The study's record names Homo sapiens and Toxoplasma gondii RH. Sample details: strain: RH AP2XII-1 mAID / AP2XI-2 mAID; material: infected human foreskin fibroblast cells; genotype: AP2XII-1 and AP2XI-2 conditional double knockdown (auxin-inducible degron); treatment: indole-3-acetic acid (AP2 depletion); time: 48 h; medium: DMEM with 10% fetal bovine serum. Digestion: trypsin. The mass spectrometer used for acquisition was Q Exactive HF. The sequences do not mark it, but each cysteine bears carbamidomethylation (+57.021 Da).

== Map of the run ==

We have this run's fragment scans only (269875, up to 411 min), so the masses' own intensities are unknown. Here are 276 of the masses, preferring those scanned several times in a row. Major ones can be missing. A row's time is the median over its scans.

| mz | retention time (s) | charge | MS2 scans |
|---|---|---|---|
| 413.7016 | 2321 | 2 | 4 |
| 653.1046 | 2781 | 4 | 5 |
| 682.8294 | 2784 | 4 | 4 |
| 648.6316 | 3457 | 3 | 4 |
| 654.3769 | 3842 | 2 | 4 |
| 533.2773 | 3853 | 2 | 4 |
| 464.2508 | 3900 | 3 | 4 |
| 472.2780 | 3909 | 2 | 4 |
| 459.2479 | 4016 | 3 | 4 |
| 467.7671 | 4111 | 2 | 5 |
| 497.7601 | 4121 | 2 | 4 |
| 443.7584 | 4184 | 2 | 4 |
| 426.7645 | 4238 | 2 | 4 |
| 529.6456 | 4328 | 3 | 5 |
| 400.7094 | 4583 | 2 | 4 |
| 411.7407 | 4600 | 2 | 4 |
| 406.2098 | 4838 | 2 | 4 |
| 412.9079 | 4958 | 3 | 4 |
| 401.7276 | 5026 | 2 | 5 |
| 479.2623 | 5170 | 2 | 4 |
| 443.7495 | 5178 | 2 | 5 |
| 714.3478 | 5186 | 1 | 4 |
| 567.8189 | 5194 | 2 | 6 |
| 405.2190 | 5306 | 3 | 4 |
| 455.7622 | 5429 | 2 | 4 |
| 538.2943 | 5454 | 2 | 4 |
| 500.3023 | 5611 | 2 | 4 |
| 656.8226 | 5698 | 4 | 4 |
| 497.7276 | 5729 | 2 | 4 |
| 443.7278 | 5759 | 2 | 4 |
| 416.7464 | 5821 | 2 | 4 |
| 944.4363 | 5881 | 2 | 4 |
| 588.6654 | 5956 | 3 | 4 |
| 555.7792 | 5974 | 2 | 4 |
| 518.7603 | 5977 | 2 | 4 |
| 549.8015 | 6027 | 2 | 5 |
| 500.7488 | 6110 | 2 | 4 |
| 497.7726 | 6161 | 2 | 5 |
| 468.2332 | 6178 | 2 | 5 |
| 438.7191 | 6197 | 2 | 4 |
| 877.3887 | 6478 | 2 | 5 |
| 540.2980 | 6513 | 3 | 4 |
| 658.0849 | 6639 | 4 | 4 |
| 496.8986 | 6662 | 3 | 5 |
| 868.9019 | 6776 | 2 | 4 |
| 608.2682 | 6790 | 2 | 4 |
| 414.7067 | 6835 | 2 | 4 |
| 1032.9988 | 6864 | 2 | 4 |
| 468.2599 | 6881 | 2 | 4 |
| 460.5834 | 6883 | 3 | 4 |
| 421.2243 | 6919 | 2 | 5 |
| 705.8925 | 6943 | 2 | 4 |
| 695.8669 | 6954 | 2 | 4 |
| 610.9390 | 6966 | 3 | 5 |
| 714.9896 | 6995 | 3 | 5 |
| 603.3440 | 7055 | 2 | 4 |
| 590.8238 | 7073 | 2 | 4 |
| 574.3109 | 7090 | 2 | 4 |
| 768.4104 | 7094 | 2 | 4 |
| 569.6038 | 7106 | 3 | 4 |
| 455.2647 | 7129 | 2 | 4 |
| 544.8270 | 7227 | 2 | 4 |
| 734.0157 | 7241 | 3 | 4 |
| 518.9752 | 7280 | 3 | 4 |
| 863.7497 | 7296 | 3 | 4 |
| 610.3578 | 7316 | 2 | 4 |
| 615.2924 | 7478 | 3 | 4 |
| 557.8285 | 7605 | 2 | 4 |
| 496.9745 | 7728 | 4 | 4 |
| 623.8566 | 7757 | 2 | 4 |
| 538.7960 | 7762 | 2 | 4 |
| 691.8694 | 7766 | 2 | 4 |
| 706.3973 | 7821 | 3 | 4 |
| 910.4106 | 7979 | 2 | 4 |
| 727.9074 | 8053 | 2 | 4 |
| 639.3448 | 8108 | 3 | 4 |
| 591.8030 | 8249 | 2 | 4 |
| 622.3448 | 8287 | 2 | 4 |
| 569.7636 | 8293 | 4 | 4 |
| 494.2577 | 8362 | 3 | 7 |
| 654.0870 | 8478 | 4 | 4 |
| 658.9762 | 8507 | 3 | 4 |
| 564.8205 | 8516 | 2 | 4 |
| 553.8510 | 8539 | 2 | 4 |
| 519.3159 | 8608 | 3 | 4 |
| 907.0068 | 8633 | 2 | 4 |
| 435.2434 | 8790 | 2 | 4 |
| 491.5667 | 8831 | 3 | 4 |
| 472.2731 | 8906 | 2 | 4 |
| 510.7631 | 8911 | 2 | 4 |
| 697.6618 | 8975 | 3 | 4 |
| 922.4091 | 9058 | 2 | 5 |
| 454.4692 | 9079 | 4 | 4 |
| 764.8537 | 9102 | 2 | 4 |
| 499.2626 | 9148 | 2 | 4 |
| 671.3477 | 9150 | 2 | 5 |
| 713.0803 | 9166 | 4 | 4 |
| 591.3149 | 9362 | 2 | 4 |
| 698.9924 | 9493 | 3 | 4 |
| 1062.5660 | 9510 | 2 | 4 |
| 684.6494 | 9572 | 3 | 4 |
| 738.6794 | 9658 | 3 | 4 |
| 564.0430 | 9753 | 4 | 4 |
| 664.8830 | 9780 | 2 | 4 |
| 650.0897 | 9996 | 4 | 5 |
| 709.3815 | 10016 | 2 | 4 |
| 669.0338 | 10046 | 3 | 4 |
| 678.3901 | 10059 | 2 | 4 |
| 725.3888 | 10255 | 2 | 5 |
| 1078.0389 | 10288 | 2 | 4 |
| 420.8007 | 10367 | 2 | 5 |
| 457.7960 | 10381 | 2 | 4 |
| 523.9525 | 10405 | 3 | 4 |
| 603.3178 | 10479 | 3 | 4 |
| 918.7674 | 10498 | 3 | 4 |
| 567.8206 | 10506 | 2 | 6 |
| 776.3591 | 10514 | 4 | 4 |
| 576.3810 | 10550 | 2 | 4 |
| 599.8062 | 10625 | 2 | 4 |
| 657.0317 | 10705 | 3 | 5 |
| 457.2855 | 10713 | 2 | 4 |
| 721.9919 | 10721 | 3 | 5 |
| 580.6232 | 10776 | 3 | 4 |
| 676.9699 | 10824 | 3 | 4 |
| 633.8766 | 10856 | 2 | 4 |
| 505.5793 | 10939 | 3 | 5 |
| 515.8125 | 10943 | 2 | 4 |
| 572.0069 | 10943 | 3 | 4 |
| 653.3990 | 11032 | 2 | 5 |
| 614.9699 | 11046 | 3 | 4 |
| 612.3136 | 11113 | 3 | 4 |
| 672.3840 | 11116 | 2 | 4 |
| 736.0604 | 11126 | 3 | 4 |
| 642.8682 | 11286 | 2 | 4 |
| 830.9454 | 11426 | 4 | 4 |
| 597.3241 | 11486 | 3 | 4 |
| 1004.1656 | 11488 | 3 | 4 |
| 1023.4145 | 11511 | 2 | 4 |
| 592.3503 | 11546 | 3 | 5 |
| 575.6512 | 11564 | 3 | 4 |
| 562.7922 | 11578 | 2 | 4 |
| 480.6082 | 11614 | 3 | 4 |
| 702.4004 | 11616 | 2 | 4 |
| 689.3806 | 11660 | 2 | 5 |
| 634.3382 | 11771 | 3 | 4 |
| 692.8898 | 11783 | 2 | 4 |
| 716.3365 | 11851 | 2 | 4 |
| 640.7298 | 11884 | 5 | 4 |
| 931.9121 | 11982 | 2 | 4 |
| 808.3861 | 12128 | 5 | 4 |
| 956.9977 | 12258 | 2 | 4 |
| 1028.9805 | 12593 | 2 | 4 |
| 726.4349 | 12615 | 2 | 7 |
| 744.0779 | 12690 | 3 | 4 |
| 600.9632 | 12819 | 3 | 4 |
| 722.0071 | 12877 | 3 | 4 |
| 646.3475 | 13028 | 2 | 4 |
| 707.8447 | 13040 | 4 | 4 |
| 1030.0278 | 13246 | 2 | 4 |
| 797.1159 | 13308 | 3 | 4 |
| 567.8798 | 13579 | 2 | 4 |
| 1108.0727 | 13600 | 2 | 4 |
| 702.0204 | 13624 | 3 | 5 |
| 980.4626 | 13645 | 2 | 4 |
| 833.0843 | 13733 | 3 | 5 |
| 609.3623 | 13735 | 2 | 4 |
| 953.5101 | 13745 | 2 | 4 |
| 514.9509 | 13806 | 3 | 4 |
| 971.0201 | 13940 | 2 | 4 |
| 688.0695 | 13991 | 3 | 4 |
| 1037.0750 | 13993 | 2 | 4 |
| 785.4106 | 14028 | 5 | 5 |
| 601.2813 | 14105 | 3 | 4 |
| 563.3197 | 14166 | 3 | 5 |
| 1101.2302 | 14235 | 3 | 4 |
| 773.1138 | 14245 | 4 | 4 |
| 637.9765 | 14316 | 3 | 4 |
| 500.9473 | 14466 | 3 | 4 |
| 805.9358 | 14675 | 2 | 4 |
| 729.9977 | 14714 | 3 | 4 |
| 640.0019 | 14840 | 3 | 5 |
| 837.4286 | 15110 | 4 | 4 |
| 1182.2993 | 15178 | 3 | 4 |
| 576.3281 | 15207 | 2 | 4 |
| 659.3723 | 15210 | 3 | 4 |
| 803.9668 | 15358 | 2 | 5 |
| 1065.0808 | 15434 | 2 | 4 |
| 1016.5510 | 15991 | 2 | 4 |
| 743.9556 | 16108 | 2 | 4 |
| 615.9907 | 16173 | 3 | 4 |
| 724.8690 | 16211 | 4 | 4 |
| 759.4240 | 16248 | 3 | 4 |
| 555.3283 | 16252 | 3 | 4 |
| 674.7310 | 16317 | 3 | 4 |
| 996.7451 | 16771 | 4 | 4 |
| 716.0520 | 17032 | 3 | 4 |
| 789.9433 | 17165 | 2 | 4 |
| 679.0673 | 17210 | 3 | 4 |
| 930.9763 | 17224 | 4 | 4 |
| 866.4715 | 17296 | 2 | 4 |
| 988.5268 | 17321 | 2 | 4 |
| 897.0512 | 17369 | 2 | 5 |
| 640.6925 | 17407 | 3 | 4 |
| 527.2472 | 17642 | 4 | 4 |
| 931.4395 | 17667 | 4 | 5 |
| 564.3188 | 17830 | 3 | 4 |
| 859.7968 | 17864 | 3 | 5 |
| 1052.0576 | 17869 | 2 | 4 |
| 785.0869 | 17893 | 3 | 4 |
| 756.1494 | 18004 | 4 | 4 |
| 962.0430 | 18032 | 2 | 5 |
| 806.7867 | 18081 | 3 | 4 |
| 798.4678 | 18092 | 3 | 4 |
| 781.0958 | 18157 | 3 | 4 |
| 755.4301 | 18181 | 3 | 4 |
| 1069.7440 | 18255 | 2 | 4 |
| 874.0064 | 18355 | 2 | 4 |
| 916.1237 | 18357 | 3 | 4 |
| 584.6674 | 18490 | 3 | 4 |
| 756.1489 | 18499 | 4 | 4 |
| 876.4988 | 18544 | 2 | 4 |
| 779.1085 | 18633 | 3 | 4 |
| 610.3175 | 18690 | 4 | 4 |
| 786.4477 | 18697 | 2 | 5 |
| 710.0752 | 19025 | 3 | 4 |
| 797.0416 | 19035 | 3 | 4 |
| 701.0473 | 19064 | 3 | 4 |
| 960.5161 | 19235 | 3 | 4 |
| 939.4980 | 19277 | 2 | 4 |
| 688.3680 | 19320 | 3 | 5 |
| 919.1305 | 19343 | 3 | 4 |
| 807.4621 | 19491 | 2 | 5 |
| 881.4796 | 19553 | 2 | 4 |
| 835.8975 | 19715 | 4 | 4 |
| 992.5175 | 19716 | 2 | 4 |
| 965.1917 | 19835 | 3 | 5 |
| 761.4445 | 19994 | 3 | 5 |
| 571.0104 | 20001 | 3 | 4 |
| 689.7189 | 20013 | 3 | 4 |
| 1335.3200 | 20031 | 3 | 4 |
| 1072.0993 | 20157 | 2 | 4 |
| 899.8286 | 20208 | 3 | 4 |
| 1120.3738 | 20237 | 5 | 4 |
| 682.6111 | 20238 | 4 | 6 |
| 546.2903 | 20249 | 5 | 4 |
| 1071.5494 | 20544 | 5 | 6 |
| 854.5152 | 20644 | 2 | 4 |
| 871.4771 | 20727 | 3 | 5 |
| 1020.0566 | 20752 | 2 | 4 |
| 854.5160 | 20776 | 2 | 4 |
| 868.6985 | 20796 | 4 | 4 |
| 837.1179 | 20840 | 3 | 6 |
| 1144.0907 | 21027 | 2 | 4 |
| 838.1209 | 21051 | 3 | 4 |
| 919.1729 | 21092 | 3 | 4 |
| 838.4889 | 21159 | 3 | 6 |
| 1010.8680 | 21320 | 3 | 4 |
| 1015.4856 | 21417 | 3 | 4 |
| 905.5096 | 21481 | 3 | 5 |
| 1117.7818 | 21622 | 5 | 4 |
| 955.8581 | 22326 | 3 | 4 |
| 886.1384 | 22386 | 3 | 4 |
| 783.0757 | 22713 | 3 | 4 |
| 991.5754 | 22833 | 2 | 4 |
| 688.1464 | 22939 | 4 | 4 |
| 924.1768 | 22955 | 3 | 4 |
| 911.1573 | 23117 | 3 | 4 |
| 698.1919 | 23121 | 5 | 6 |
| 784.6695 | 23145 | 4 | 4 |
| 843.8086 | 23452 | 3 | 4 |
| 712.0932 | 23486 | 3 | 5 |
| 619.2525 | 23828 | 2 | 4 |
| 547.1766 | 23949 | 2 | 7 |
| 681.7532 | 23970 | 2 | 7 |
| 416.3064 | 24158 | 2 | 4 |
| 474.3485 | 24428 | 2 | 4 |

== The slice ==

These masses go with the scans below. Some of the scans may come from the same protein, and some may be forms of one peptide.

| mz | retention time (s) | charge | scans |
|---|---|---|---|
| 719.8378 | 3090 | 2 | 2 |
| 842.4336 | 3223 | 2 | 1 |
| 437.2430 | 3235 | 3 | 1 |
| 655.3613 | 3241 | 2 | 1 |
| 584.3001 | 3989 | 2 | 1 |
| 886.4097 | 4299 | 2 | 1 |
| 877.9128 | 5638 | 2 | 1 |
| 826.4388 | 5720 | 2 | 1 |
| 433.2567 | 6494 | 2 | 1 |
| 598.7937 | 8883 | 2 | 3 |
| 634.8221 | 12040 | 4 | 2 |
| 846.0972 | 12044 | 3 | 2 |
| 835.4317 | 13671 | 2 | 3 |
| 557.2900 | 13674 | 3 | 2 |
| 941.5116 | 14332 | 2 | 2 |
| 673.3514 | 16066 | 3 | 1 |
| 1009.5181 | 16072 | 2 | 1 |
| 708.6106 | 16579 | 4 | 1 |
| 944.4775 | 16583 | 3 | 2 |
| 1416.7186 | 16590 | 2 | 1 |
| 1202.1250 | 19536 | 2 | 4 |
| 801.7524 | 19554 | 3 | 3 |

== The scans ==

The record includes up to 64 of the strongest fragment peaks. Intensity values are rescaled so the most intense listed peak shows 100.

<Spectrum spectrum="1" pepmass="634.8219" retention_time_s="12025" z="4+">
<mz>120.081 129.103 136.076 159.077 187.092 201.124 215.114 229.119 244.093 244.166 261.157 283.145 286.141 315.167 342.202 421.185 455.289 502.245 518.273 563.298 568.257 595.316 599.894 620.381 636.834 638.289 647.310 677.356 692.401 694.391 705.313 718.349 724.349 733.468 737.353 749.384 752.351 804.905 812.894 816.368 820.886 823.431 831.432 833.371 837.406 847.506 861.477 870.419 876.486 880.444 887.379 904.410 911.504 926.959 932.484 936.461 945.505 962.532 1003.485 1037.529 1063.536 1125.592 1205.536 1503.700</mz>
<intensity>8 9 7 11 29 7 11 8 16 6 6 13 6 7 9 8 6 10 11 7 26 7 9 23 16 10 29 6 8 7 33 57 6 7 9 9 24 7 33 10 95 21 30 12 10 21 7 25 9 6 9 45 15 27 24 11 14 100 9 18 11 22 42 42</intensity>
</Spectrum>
Interpretation: DAGVEVIIVHGGAISDVAQHFCNK
Reliability: very high
Ion assignments:
120.081	immonium F
129.103	y1-H2O
159.077	a2
244.093	b3
261.157	y2
286.141	int(GVE)
342.202	int(EVI)
421.185	y3
455.289	int(EVII)
502.245	y8++
568.257	y4
705.313	y5
752.351	y14++
820.886	y15++
833.371	y6
870.419	y16++
887.379	y7-NH3
904.410	y7
926.959	y17++
1003.485	y8
1205.536	y10
1503.700	y14

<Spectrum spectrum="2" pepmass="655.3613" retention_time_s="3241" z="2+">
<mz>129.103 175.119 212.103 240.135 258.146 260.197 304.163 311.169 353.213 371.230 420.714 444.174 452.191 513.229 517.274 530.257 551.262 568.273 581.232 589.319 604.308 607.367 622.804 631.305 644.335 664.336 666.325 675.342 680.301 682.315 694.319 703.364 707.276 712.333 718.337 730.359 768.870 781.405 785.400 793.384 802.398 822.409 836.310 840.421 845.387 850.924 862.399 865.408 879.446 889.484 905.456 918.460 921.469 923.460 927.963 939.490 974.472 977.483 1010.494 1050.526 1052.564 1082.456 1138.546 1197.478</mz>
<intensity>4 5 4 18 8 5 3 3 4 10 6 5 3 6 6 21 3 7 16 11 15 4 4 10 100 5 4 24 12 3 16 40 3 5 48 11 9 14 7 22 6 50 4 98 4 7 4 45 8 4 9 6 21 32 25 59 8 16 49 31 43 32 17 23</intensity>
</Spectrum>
Interpretation: GTVLVHNAEELK
Reliability: very high
Ion assignments:
129.103	y1-H2O
240.135	b3-H2O
258.146	b3
260.197	y2
371.230	b4
420.714	y7++
444.174	int(NAEE)
452.191	int(HNAE)
589.319	y5
703.364	y6
822.409	y7-H2O
840.421	y7
921.469	b9
939.490	y8
1050.526	b10
1052.564	y9

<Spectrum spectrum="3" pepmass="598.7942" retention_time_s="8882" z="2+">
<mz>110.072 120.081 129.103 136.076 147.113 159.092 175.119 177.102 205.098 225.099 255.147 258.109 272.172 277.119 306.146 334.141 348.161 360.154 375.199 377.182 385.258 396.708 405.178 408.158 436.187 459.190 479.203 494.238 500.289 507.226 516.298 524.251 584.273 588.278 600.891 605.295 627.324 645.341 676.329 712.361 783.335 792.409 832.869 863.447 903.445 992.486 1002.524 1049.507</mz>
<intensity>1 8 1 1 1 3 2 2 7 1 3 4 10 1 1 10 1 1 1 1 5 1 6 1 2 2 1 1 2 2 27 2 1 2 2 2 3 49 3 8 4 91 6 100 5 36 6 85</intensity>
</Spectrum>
Interpretation: FGEAFEMIPR
Reliability: very high
Ion assignments:
120.081	immonium F
175.119	y1
177.102	a2
205.098	b2
255.147	y2-NH3
258.109	int(GEA)
272.172	y2
277.119	int(FE)
306.146	a3
334.141	b3
377.182	a4
385.258	y3
396.708	y6++
405.178	b4
408.158	int(FEM)
516.298	y4
627.324	y5-H2O
645.341	y5
792.409	y6
863.447	y7
992.486	y8
1049.507	y9

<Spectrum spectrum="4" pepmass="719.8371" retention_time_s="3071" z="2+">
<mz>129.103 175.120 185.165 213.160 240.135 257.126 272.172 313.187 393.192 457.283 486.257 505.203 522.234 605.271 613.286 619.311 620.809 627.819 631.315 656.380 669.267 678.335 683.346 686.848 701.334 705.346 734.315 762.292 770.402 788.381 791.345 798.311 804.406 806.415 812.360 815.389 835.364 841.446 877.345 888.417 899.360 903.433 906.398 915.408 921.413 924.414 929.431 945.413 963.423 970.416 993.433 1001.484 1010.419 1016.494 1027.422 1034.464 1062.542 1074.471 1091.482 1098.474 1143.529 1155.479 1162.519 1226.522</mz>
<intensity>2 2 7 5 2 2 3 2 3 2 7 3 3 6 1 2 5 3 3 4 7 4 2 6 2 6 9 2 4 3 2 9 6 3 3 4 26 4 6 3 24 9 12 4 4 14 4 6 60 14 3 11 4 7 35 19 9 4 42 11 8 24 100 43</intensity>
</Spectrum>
Interpretation: LVAGAGATEM[+15.9949]EMSR
Reliability: very high
Ion assignments:
175.120	y1
185.165	a2
213.160	b2
257.126	int(AGAG)
393.192	y3
505.203	y4-NH3
522.234	y4
605.271	y5-CH4SO
669.267	y5
734.315	y6-CH4SO
770.402	b9
798.311	y6
835.364	y7-CH4SO
899.360	y7
906.398	y8-CH4SO
963.423	y9-CH4SO
1027.422	y9
1034.464	y10-CH4SO
1091.482	y11-CH4SO
1098.474	y10
1155.479	y11
1162.519	y12-CH4SO
1226.522	y12

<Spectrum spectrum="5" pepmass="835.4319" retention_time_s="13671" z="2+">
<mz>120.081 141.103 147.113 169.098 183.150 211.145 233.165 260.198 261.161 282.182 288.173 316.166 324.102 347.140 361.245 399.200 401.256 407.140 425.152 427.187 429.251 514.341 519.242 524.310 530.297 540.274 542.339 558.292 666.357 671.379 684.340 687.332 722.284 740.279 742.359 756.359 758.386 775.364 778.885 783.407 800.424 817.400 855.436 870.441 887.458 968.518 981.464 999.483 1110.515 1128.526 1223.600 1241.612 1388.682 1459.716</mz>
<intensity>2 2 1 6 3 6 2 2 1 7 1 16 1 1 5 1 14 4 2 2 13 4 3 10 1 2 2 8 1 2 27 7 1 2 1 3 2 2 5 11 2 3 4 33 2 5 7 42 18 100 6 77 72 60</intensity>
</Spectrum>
Interpretation: LPAFLEESVCYTLK
Reliability: very high
Ion assignments:
120.081	immonium F
141.103	int(PA-CO)
147.113	y1
169.098	int(PA)
183.150	a2
211.145	b2
233.165	int(FL-CO)
260.198	y2
261.161	int(FL)
282.182	b3
316.166	int(PAF)
324.102	int(CY)
347.140	int(SVC)
361.245	y3
401.256	a4
407.140	int(CYT-H2O)
425.152	int(CYT)
429.251	b4
514.341	a5
524.310	y4
542.339	b5
558.292	int(PAFLE)
671.379	b6
684.340	y5
687.332	int(PAFLEE)
778.885	y13++
783.407	y6
800.424	b7
870.441	y7
887.458	b8
968.518	b9-H2O
999.483	y8
1110.515	y9-H2O
1128.526	y9
1223.600	y10-H2O
1241.612	y10
1388.682	y11
1459.716	y12

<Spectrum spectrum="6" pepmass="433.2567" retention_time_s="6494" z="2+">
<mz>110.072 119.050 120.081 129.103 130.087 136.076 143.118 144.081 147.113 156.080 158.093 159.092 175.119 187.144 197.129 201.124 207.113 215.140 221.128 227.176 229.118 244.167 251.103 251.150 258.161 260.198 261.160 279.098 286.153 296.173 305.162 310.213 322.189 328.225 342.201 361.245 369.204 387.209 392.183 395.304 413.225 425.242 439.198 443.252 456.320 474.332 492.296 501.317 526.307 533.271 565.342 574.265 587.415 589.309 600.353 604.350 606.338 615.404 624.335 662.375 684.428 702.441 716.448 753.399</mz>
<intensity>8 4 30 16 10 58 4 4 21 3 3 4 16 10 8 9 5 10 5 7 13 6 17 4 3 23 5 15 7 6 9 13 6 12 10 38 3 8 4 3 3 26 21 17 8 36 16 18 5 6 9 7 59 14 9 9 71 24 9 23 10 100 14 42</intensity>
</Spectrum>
Interpretation: YDILTLK
Reliability: very high
Ion assignments:
129.103	y1-H2O
130.087	y1-NH3
136.076	immonium Y
147.113	y1
251.103	a2
260.198	y2
279.098	b2
310.213	int(ILT-H2O)
328.225	int(ILT)
342.201	int(DIL)
361.245	y3
392.183	b3
443.252	int(DILT)
456.320	y4-H2O
474.332	y4
587.415	y5
684.428	y6-H2O
702.441	y6

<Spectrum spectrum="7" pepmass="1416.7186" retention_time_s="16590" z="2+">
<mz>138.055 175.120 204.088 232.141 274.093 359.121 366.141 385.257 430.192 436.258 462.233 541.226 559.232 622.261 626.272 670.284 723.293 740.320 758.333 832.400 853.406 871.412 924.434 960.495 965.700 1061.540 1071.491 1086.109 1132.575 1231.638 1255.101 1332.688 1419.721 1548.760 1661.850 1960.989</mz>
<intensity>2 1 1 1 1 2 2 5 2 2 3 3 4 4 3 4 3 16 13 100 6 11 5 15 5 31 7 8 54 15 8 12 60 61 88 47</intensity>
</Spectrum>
Interpretation: SLNDEQALAEVLESTVATKPLCTEGR selected as M+1
Reliability: very high
Ion assignments:
175.120	y1
232.141	y2
359.121	int(NDE)
430.192	b4
462.233	y4
541.226	b5-H2O
559.232	b5
622.261	y5
740.320	b7-H2O
758.333	b7
832.400	y7
853.406	b8-H2O
871.412	b8
924.434	b9-H2O
960.495	y8
1061.540	y9
1071.491	b10
1132.575	y10
1231.638	y11
1332.688	y12
1419.721	y13
1548.760	y14
1661.850	y15
1960.989	y18

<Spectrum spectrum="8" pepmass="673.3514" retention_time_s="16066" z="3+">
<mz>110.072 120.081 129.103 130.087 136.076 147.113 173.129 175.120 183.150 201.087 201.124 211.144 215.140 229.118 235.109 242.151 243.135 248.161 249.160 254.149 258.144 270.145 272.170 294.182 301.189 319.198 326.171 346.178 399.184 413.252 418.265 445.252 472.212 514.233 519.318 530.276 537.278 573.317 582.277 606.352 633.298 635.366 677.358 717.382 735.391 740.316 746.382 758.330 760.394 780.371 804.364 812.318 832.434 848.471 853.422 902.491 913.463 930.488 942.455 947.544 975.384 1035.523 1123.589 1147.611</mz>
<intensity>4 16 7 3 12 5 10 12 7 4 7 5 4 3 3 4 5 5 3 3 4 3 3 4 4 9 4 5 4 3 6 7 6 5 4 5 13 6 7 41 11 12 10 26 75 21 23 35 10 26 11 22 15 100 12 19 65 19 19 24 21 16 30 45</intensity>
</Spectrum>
Interpretation: SLNDEQALAEVLESTVATK
Reliability: very high
Ion assignments:
129.103	y1-H2O
130.087	y1-NH3
147.113	y1
173.129	a2
201.087	int(AE)
201.124	b2
215.140	int(LE-CO)
229.118	int(EV)
243.135	int(LE)
248.161	y2
301.189	y3-H2O
319.198	y3
418.265	y4
519.318	y5
530.276	y10-NH3++
606.352	y6
717.382	y7-H2O
735.391	y7
740.316	b7-H2O
758.330	b7
848.471	y8
942.455	b9
947.544	y9
1147.611	y11

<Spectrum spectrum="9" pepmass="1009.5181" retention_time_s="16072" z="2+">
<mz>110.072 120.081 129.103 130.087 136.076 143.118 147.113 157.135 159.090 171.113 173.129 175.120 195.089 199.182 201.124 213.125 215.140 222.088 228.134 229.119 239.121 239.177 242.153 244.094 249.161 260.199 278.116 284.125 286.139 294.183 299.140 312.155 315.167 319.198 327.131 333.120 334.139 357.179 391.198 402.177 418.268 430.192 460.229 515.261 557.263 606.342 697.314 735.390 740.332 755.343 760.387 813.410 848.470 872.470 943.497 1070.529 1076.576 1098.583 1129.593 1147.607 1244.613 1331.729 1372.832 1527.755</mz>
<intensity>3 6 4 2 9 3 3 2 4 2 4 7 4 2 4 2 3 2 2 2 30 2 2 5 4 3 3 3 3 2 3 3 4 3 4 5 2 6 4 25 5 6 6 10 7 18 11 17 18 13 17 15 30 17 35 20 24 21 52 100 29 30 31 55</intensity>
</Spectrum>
The same neutral mass as scan 8, at another charge and at about the same time. Recurring here: that scan's b2, y1, y3, y4, y6, y7, y8 and y11.
Interpretation: SLNDEQALAEVLESTVATK
Reliability: very high
Ion assignments:
129.103	y1-H2O
130.087	y1-NH3
143.118	int(VA-CO)
147.113	y1
171.113	int(VA)
173.129	a2
201.124	b2
228.134	int(LN)
229.119	int(EV)
315.167	b3
319.198	y3
418.268	y4
430.192	b4
606.342	y6
735.390	y7
740.332	b7-H2O
848.470	y8
1076.576	y10
1129.593	y11-H2O
1147.607	y11
1331.729	y13

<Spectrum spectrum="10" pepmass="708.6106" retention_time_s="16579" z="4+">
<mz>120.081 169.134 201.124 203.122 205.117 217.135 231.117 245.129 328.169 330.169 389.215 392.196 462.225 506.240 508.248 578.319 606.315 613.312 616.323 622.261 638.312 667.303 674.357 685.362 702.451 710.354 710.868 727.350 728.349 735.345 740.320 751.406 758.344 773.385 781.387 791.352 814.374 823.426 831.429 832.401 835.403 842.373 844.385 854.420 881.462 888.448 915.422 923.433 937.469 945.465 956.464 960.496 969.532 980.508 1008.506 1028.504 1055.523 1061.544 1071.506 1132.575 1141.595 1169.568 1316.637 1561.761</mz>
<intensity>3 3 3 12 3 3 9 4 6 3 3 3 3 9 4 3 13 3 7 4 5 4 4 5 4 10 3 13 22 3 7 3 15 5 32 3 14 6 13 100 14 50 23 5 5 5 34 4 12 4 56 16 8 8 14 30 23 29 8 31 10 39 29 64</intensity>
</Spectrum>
Relative to scan 8, this peptide measures about 813.38 Da heavier. Recurring here: scan 8's b2 and b7. Shifted by that mass: that scan's y1 to 960.496 (y8 here), y2 to 1061.544 (y9 here), y3 to 1132.575 (y10 here).
Interpretation: SLNDEQALAEVLESTVATKPLCTEGR
Reliability: very high
Ion assignments:
201.124	b2
462.225	y4
616.323	y11++
622.261	y5
710.354	y13++
735.345	y6
740.320	b7-H2O
758.344	b7
814.374	y7-H2O
831.429	y15++
832.401	y7
960.496	y8
1061.544	y9
1071.506	b10
1132.575	y10

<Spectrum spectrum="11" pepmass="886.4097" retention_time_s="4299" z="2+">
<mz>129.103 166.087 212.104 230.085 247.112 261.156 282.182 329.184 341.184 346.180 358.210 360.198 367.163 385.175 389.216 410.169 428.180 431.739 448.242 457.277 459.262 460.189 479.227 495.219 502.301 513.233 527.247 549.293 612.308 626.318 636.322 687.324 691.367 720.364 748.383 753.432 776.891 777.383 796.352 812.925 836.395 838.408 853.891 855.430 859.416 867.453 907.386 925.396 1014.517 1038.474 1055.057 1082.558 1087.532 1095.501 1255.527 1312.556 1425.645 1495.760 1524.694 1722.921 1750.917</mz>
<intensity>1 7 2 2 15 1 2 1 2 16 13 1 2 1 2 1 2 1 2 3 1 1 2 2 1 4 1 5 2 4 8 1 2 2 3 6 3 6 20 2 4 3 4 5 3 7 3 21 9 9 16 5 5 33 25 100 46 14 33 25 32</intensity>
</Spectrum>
Interpretation: VM[+15.9949]VLGCGLECSTTEAK selected as M+1
Reliability: very high
Ion assignments:
129.103	y1-H2O
247.112	b2
282.182	b3-CH4SO
329.184	y3-H2O
346.180	b3
360.198	int(M[+15.9949]VL)
448.242	y4
459.262	b4
460.189	int(CGLE)
549.293	y5
636.322	y6
796.352	y7
907.386	y8-H2O
925.396	y8
1038.474	y9
1095.501	y10
1255.527	y11
1312.556	y12
1425.645	y13
1524.694	y14

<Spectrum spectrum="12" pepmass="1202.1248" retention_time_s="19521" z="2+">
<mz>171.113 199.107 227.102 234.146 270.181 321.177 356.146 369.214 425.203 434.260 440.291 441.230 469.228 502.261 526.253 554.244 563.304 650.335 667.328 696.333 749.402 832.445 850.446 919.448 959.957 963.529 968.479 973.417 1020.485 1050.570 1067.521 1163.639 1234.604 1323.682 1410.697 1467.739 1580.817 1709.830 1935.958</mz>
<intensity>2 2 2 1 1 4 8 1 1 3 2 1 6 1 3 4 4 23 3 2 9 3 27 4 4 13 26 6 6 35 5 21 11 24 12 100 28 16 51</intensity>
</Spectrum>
Interpretation: LGVPTPEELGSCLSITVSEISSK
Reliability: very high
Ion assignments:
171.113	b2
199.107	int(PT)
227.102	int(PE)
234.146	y2
270.181	b3
321.177	y3
356.146	int(PEE)
425.203	int(PTPE)
434.260	y4
469.228	int(PEEL)
526.253	int(PEELG)
554.244	int(PTPEE)
563.304	y5
650.335	y6
667.328	int(PTPEEL)
749.402	y7
832.445	y8-H2O
850.446	y8
959.957	y18-NH3++
963.529	y9
968.479	y18++
1050.570	y10
1067.521	y20++
1163.639	y11
1323.682	y12
1410.697	y13
1467.739	y14
1580.817	y15
1709.830	y16
1935.958	y18

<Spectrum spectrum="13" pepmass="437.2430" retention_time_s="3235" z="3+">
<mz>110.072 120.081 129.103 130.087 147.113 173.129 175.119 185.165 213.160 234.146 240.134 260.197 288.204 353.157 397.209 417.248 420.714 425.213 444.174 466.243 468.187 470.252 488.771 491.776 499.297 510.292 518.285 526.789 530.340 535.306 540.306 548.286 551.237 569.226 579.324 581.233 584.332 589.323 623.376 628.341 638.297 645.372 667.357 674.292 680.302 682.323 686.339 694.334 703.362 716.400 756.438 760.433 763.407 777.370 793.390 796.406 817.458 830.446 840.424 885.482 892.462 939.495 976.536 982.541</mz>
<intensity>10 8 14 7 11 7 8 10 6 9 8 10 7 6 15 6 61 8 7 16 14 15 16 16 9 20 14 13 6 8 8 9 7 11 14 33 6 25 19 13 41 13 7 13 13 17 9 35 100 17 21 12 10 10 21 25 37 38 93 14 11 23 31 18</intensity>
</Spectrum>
Same neutral mass as scan 2, in a different charge state and at about the same time. Shared peaks include scan 2's y2, y5, y6, y7, y7++ and y8.
Interpretation: GTVLVHNAEELK
Reliability: very high
Ion assignments:
110.072	immonium H
129.103	y1-H2O
130.087	y1-NH3
147.113	y1
240.134	b3-H2O
260.197	y2
420.714	y7++
444.174	int(NAEE)
470.252	y8++
518.285	y4
526.789	y9++
589.323	y5
686.339	y6-NH3
703.362	y6
840.424	y7
939.495	y8

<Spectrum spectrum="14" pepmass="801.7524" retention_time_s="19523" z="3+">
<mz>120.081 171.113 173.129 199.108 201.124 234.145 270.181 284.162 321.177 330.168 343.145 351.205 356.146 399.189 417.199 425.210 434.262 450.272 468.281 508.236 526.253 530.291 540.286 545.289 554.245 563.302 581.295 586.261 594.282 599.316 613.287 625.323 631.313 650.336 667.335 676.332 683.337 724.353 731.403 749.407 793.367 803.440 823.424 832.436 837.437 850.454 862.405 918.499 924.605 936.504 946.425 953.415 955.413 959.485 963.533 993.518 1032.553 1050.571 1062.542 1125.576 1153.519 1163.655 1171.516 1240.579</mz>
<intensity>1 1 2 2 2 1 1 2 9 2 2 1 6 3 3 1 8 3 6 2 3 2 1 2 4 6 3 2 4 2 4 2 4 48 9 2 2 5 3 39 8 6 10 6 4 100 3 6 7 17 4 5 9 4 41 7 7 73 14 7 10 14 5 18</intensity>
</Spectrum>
Same neutral mass as scan 12, at another charge and at about the same time. The peaks in common include that scan's y4, y5, y6, y7, y8, y9, y10 and y11.
Interpretation: LGVPTPEELGSCLSITVSEISSK
Reliability: very high
Ion assignments:
171.113	b2
173.129	int(LS-CO)
199.108	int(PT)
201.124	int(LS)
234.145	y2
270.181	b3
321.177	y3
330.168	int(SEI)
356.146	int(PEE)
417.199	int(TVSE)
434.262	y4
450.272	b5-H2O
468.281	b5
526.253	int(PEELG)
545.289	y5-H2O
554.245	int(PTPEE)
563.302	y5
613.287	int(PEELGS)
650.336	y6
667.335	int(PTPEEL)
731.403	y7-H2O
749.407	y7
823.424	b8
832.436	y8-H2O
850.454	y8
918.499	b9-H2O
936.504	b9
959.485	y18-H2O++
963.533	y9
993.518	b10
1032.553	y10-H2O
1050.571	y10
1062.542	b11-H2O
1163.655	y11
1240.579	b12

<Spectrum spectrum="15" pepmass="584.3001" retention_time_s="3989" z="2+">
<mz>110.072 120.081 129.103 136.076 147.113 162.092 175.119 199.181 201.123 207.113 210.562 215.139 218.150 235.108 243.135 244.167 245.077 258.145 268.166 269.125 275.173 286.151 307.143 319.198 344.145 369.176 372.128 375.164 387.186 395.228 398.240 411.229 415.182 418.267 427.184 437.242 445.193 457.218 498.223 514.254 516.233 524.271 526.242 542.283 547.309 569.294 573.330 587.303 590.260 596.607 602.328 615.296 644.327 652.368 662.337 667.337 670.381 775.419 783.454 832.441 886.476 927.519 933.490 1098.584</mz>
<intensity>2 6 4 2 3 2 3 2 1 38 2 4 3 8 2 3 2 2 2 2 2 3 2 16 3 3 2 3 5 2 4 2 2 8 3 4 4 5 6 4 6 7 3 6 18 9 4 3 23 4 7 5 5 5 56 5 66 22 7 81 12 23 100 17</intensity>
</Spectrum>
Interpretation: SFTGIDEVTAK
Reliability: very high
Ion assignments:
120.081	immonium F
129.103	y1-H2O
147.113	y1
201.123	y2-NH3
207.113	a2
218.150	y2
235.108	b2
245.077	int(DE)
319.198	y3
344.145	int(DEV)
375.164	b4-H2O
387.186	int(TGID)
415.182	int(GIDE)
418.267	y4
445.193	int(DEVT)
547.309	y5
644.327	y6-H2O
662.337	y6
775.419	y7
832.441	y8
933.490	y9

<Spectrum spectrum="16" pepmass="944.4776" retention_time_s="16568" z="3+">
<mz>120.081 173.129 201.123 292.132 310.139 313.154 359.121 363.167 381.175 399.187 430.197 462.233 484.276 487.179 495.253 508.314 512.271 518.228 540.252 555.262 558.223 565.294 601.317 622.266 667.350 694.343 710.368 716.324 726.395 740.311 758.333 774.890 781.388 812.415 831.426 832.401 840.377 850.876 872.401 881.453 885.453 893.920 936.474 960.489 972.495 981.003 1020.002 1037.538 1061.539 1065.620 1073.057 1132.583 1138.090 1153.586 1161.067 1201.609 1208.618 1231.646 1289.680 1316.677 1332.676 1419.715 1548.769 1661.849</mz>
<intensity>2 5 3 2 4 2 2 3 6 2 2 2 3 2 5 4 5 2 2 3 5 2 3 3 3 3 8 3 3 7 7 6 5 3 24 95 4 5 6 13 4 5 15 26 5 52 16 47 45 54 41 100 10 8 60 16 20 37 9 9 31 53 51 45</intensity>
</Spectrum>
The same neutral mass as scan 10, in a different charge state and at about the same time. The peaks in common include that scan's y4, y5, y7, y8, y9, y10, y13++ and y15++.
Interpretation: SLNDEQALAEVLESTVATKPLCTEGR
Reliability: very high
Ion assignments:
173.129	a2
201.123	b2
359.121	int(NDE)
430.197	b4
462.233	y4
487.179	int(NDEQ)
622.266	y5
710.368	y13++
740.311	b7-H2O
758.333	b7
774.890	y14++
831.426	y15++
832.401	y7
936.474	y17-H2O++
960.489	y8
972.495	y18-NH3++
981.003	y18++
1037.538	y19++
1061.539	y9
1073.057	y20++
1132.583	y10
1201.609	y22++
1231.646	y11
1332.676	y12
1419.715	y13
1548.769	y14
1661.849	y15

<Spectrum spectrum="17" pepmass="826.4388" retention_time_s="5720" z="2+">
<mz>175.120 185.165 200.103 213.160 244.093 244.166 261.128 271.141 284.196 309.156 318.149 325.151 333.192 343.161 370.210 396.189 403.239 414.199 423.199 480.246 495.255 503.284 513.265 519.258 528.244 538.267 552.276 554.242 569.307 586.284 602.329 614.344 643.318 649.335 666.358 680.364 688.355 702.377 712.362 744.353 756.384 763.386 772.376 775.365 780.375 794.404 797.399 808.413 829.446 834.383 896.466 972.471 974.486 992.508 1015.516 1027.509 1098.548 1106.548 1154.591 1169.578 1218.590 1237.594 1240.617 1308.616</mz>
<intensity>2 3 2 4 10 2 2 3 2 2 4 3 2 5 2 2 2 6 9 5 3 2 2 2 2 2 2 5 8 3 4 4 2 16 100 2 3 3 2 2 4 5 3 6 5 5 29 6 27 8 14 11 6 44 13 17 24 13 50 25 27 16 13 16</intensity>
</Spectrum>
Interpretation: LVAQAAAMVMPPNNPK
Reliability: very high
Ion assignments:
185.165	a2
200.103	int(AQ)
213.160	b2
244.166	y2
271.141	int(AQA)
284.196	b3
309.156	int(PPN)
370.210	int(VAQA)
423.199	int(PPNN)
552.276	y5-NH3
569.307	y5
649.335	y6-NH3
666.358	y6
780.375	y7-NH3
797.399	y7
896.466	y8
1027.509	y9
1098.548	y10
1169.578	y11
1240.617	y12

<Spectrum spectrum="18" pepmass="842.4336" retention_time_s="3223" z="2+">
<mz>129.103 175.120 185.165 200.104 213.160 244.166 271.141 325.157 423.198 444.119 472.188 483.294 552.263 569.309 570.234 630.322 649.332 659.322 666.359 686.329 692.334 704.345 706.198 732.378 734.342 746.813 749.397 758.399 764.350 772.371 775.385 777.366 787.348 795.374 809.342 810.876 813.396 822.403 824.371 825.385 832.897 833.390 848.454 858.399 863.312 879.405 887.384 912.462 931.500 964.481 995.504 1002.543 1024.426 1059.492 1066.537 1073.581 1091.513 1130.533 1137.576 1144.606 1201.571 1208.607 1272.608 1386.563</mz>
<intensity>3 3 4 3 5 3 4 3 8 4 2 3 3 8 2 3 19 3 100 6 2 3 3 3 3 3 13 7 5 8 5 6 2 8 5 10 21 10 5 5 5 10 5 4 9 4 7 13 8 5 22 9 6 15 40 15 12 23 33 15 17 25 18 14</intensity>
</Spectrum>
Compared with scan 17, the neutral mass is about 31.99 Da heavier. Recurring here: scan 17's b2, y2, y5 and y6. Shifted by that mass: that scan's y9 to 1059.492, y10 to 1130.533, y11 to 1201.571, y12 to 1272.608.
Interpretation: LVAQAAAM[+15.9949]VM[+15.9949]PPNNPK
Reliability: very high
Ion assignments:
129.103	y1-H2O
185.165	a2
213.160	b2
244.166	y2
271.141	int(AQA)
423.198	int(PPNN)
483.294	b5
569.309	y5
649.332	y6-NH3
666.359	y6
692.334	y13-NH3++
749.397	y7-CH4SO
813.396	y7
912.462	y8
995.504	y9-CH4SO
1059.492	y9
1066.537	y10-CH4SO
1130.533	y10
1137.576	y11-CH4SO
1201.571	y11
1208.607	y12-CH4SO
1272.608	y12

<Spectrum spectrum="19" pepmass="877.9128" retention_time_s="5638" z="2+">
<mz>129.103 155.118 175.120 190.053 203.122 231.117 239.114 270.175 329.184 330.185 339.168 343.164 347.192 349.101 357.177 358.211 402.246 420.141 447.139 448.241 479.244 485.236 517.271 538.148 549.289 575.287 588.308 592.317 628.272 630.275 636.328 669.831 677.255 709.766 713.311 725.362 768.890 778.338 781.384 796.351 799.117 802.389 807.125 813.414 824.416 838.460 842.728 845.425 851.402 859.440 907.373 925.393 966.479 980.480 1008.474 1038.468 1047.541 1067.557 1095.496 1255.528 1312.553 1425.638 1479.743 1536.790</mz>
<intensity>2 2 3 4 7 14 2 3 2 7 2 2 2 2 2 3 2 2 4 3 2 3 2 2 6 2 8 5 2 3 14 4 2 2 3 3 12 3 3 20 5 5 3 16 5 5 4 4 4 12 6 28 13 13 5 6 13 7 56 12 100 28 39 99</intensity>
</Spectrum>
Interpretation: VMVLGCGLECSTTEAK
Reliability: very high
Ion assignments:
129.103	y1-H2O
203.122	a2
231.117	b2
329.184	y3-H2O
330.185	b3
347.192	y3
448.241	y4
549.289	y5
628.272	y11++
778.338	y7-H2O
796.351	y7
925.393	y8
1038.468	y9
1095.496	y10
1255.528	y11
1312.553	y12
1425.638	y13

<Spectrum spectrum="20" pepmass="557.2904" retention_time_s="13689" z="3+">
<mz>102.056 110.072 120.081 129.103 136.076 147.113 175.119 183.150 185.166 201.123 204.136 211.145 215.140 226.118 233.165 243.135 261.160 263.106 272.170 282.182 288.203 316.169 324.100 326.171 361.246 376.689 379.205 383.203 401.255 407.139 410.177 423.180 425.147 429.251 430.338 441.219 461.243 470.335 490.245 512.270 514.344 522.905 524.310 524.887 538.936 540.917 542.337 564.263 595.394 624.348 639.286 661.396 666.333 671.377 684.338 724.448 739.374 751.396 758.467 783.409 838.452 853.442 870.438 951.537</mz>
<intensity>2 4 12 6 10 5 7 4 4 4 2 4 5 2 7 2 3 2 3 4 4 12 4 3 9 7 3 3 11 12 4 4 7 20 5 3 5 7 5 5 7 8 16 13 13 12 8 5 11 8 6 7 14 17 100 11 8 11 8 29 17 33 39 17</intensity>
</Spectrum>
The same neutral mass as scan 5, in a different charge state and at about the same time. Recurring here: scan 5's b5, b6, y1, y3, y4, y5, y6 and y7.
Interpretation: LPAFLEESVCYTLK
Reliability: very high
Ion assignments:
102.056	immonium E
120.081	immonium F
129.103	y1-H2O
136.076	immonium Y
147.113	y1
183.150	a2
211.145	b2
215.140	int(TL)
233.165	int(FL-CO)
243.135	int(LE)
261.160	int(FL)
282.182	b3
316.169	int(PAF)
324.100	int(CY)
361.246	y3
383.203	y6-H2O++
401.255	a4
407.139	int(CYT-H2O)
425.147	int(CYT)
429.251	b4
461.243	int(AFLE)
514.344	a5
524.310	y4
542.337	b5
666.333	y5-H2O
671.377	b6
684.338	y5
783.409	y6
870.438	y7

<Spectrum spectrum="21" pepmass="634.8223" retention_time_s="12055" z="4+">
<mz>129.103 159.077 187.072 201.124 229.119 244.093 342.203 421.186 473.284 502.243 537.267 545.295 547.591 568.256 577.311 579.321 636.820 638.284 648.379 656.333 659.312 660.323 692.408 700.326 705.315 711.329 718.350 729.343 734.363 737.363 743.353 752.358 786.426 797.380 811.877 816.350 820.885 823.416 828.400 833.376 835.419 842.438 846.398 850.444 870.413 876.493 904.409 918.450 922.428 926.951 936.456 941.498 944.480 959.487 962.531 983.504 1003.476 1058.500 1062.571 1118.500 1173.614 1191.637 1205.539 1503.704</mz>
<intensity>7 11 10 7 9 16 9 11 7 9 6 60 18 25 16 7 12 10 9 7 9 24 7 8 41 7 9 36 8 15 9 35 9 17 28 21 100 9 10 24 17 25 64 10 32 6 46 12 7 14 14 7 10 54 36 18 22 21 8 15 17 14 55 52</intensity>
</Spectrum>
Same precursor as scan 1. Shared peaks include scan 1's y7, y8, y8++, y10, y14, y14++, y15++ and y16++.
Interpretation: DAGVEVIIVHGGAISDVAQHFCNK
Reliability: very high
Ion assignments:
129.103	y1-H2O
159.077	a2
187.072	b2
201.124	int(IS)
229.119	int(VE)
244.093	b3
342.203	int(EVI)
421.186	y3
502.243	y8++
547.591	y15+++
568.256	y4
705.315	y5
743.353	y14-H2O++
752.358	y14++
811.877	y15-H2O++
816.350	y6-NH3
820.885	y15++
833.376	y6
870.413	y16++
904.409	y7
918.450	y17-NH3++
983.504	y18++
1003.476	y8
1118.500	y9
1205.539	y10
1503.704	y14

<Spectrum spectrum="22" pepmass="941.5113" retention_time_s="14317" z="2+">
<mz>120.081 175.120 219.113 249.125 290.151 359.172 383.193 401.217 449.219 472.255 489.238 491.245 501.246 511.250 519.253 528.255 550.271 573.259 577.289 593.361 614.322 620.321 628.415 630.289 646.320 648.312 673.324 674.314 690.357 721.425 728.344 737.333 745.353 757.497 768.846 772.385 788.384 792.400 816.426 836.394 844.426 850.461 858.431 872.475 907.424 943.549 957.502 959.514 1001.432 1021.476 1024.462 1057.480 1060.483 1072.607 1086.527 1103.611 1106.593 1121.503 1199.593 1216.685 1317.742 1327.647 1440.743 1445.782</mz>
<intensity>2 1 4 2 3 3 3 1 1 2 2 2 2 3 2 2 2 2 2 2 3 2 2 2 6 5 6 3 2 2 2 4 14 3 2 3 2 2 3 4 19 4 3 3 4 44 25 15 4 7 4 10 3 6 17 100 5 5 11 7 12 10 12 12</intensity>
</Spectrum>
Interpretation: FAAFGATLPGVEQYAVLK
Reliability: very high
Ion assignments:
120.081	immonium F
219.113	b2
290.151	b3
383.193	int(PGVE)
511.250	int(PGVEQ)
593.361	y5
648.312	b7-H2O
674.314	int(PGVEQY)
721.425	y6
850.461	y7
1103.611	y10
1216.685	y11
1317.742	y12

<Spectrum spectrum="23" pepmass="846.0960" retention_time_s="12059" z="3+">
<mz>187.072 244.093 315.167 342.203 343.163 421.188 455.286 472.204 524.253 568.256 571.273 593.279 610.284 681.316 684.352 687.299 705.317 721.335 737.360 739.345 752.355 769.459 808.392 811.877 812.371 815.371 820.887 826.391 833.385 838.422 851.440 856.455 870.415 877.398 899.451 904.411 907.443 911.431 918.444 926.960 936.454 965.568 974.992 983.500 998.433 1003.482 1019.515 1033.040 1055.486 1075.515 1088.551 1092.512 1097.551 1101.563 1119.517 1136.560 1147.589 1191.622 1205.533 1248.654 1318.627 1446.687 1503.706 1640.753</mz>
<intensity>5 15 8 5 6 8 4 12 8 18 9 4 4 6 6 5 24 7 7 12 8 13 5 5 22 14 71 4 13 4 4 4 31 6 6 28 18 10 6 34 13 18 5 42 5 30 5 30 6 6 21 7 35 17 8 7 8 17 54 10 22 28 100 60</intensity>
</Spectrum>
Same neutral mass as scan 21, in a different charge state and at about the same time. Shared peaks include that scan's y7, y8, y10, y14, y14++, y15++, y16++ and y18++.
Interpretation: DAGVEVIIVHGGAISDVAQHFCNK
Reliability: very high
Ion assignments:
187.072	b2
244.093	b3
315.167	a4
342.203	int(EVI)
343.163	b4
421.188	y3
455.286	int(EVII)
472.204	b5
568.256	y4
571.273	b6
684.352	b7
705.317	y5
752.355	y14++
811.877	y15-H2O++
812.371	y15-NH3++
820.887	y15++
833.385	y6
870.415	y16++
904.411	y7
918.444	y17-NH3++
926.960	y17++
974.992	y18-NH3++
983.500	y18++
1003.482	y8
1033.040	y19++
1088.551	y20-H2O++
1097.551	y20++
1205.533	y10
1318.627	y11
1446.687	y13
1503.706	y14
1640.753	y15

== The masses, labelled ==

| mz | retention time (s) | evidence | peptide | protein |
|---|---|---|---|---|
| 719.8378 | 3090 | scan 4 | LVAGAGATEM[+15.9949]EMSR | CCT-theta (A0A125YSE3) |
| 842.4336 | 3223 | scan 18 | LVAQAAAM[+15.9949]VM[+15.9949]PPNNPK | CCT-theta (A0A125YSE3) |
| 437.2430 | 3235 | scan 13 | GTVLVHNAEELK | CCT-theta (A0A125YSE3) |
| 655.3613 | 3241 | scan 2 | GTVLVHNAEELK | CCT-theta (A0A125YSE3) |
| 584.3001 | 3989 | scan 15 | SFTGIDEVTAK | CCT-theta (A0A125YSE3) |
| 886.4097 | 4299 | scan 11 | VM[+15.9949]VLGCGLECSTTEAK selected as M+1 | CCT-theta (A0A125YSE3) |
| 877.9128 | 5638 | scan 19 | VMVLGCGLECSTTEAK | CCT-theta (A0A125YSE3) |
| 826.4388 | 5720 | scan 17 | LVAQAAAMVMPPNNPK | CCT-theta (A0A125YSE3) |
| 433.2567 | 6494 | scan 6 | YDILTLK | CCT-theta (A0A125YSE3) |
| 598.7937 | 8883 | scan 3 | FGEAFEMIPR | CCT-theta (A0A125YSE3) |
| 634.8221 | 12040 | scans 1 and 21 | DAGVEVIIVHGGAISDVAQHFCNK | CCT-theta (A0A125YSE3) |
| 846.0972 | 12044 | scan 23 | DAGVEVIIVHGGAISDVAQHFCNK | CCT-theta (A0A125YSE3) |
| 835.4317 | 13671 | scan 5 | LPAFLEESVCYTLK | CCT-theta (A0A125YSE3) |
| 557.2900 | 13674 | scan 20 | LPAFLEESVCYTLK | CCT-theta (A0A125YSE3) |
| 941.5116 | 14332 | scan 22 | FAAFGATLPGVEQYAVLK | CCT-theta (A0A125YSE3) |
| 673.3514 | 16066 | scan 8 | SLNDEQALAEVLESTVATK | CCT-theta (A0A125YSE3) |
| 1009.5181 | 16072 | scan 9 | SLNDEQALAEVLESTVATK | CCT-theta (A0A125YSE3) |
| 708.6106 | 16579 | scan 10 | SLNDEQALAEVLESTVATKPLCTEGR | CCT-theta (A0A125YSE3) |
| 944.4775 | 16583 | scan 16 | SLNDEQALAEVLESTVATKPLCTEGR | CCT-theta (A0A125YSE3) |
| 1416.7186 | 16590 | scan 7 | SLNDEQALAEVLESTVATKPLCTEGR selected as M+1 | CCT-theta (A0A125YSE3) |
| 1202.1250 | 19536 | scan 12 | LGVPTPEELGSCLSITVSEISSK | CCT-theta (A0A125YSE3) |
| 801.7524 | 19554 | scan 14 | LGVPTPEELGSCLSITVSEISSK | CCT-theta (A0A125YSE3) |

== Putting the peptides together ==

- Scans 1, 2, 3, 4, 5, 6, 7, 8, 9, 10, 11, 12, 13, 14, 15, 16, 17, 18, 19, 20, 21, 22 and 23: 13 peptides of CCT-theta (BN1205_035610, A0A125YSE3, Toxoplasma gondii). These scans cover residues 18-28, 136-175, 179-194, 238-265, 284-314, 336-358, 406-419 and 421-448 of its 556 residues.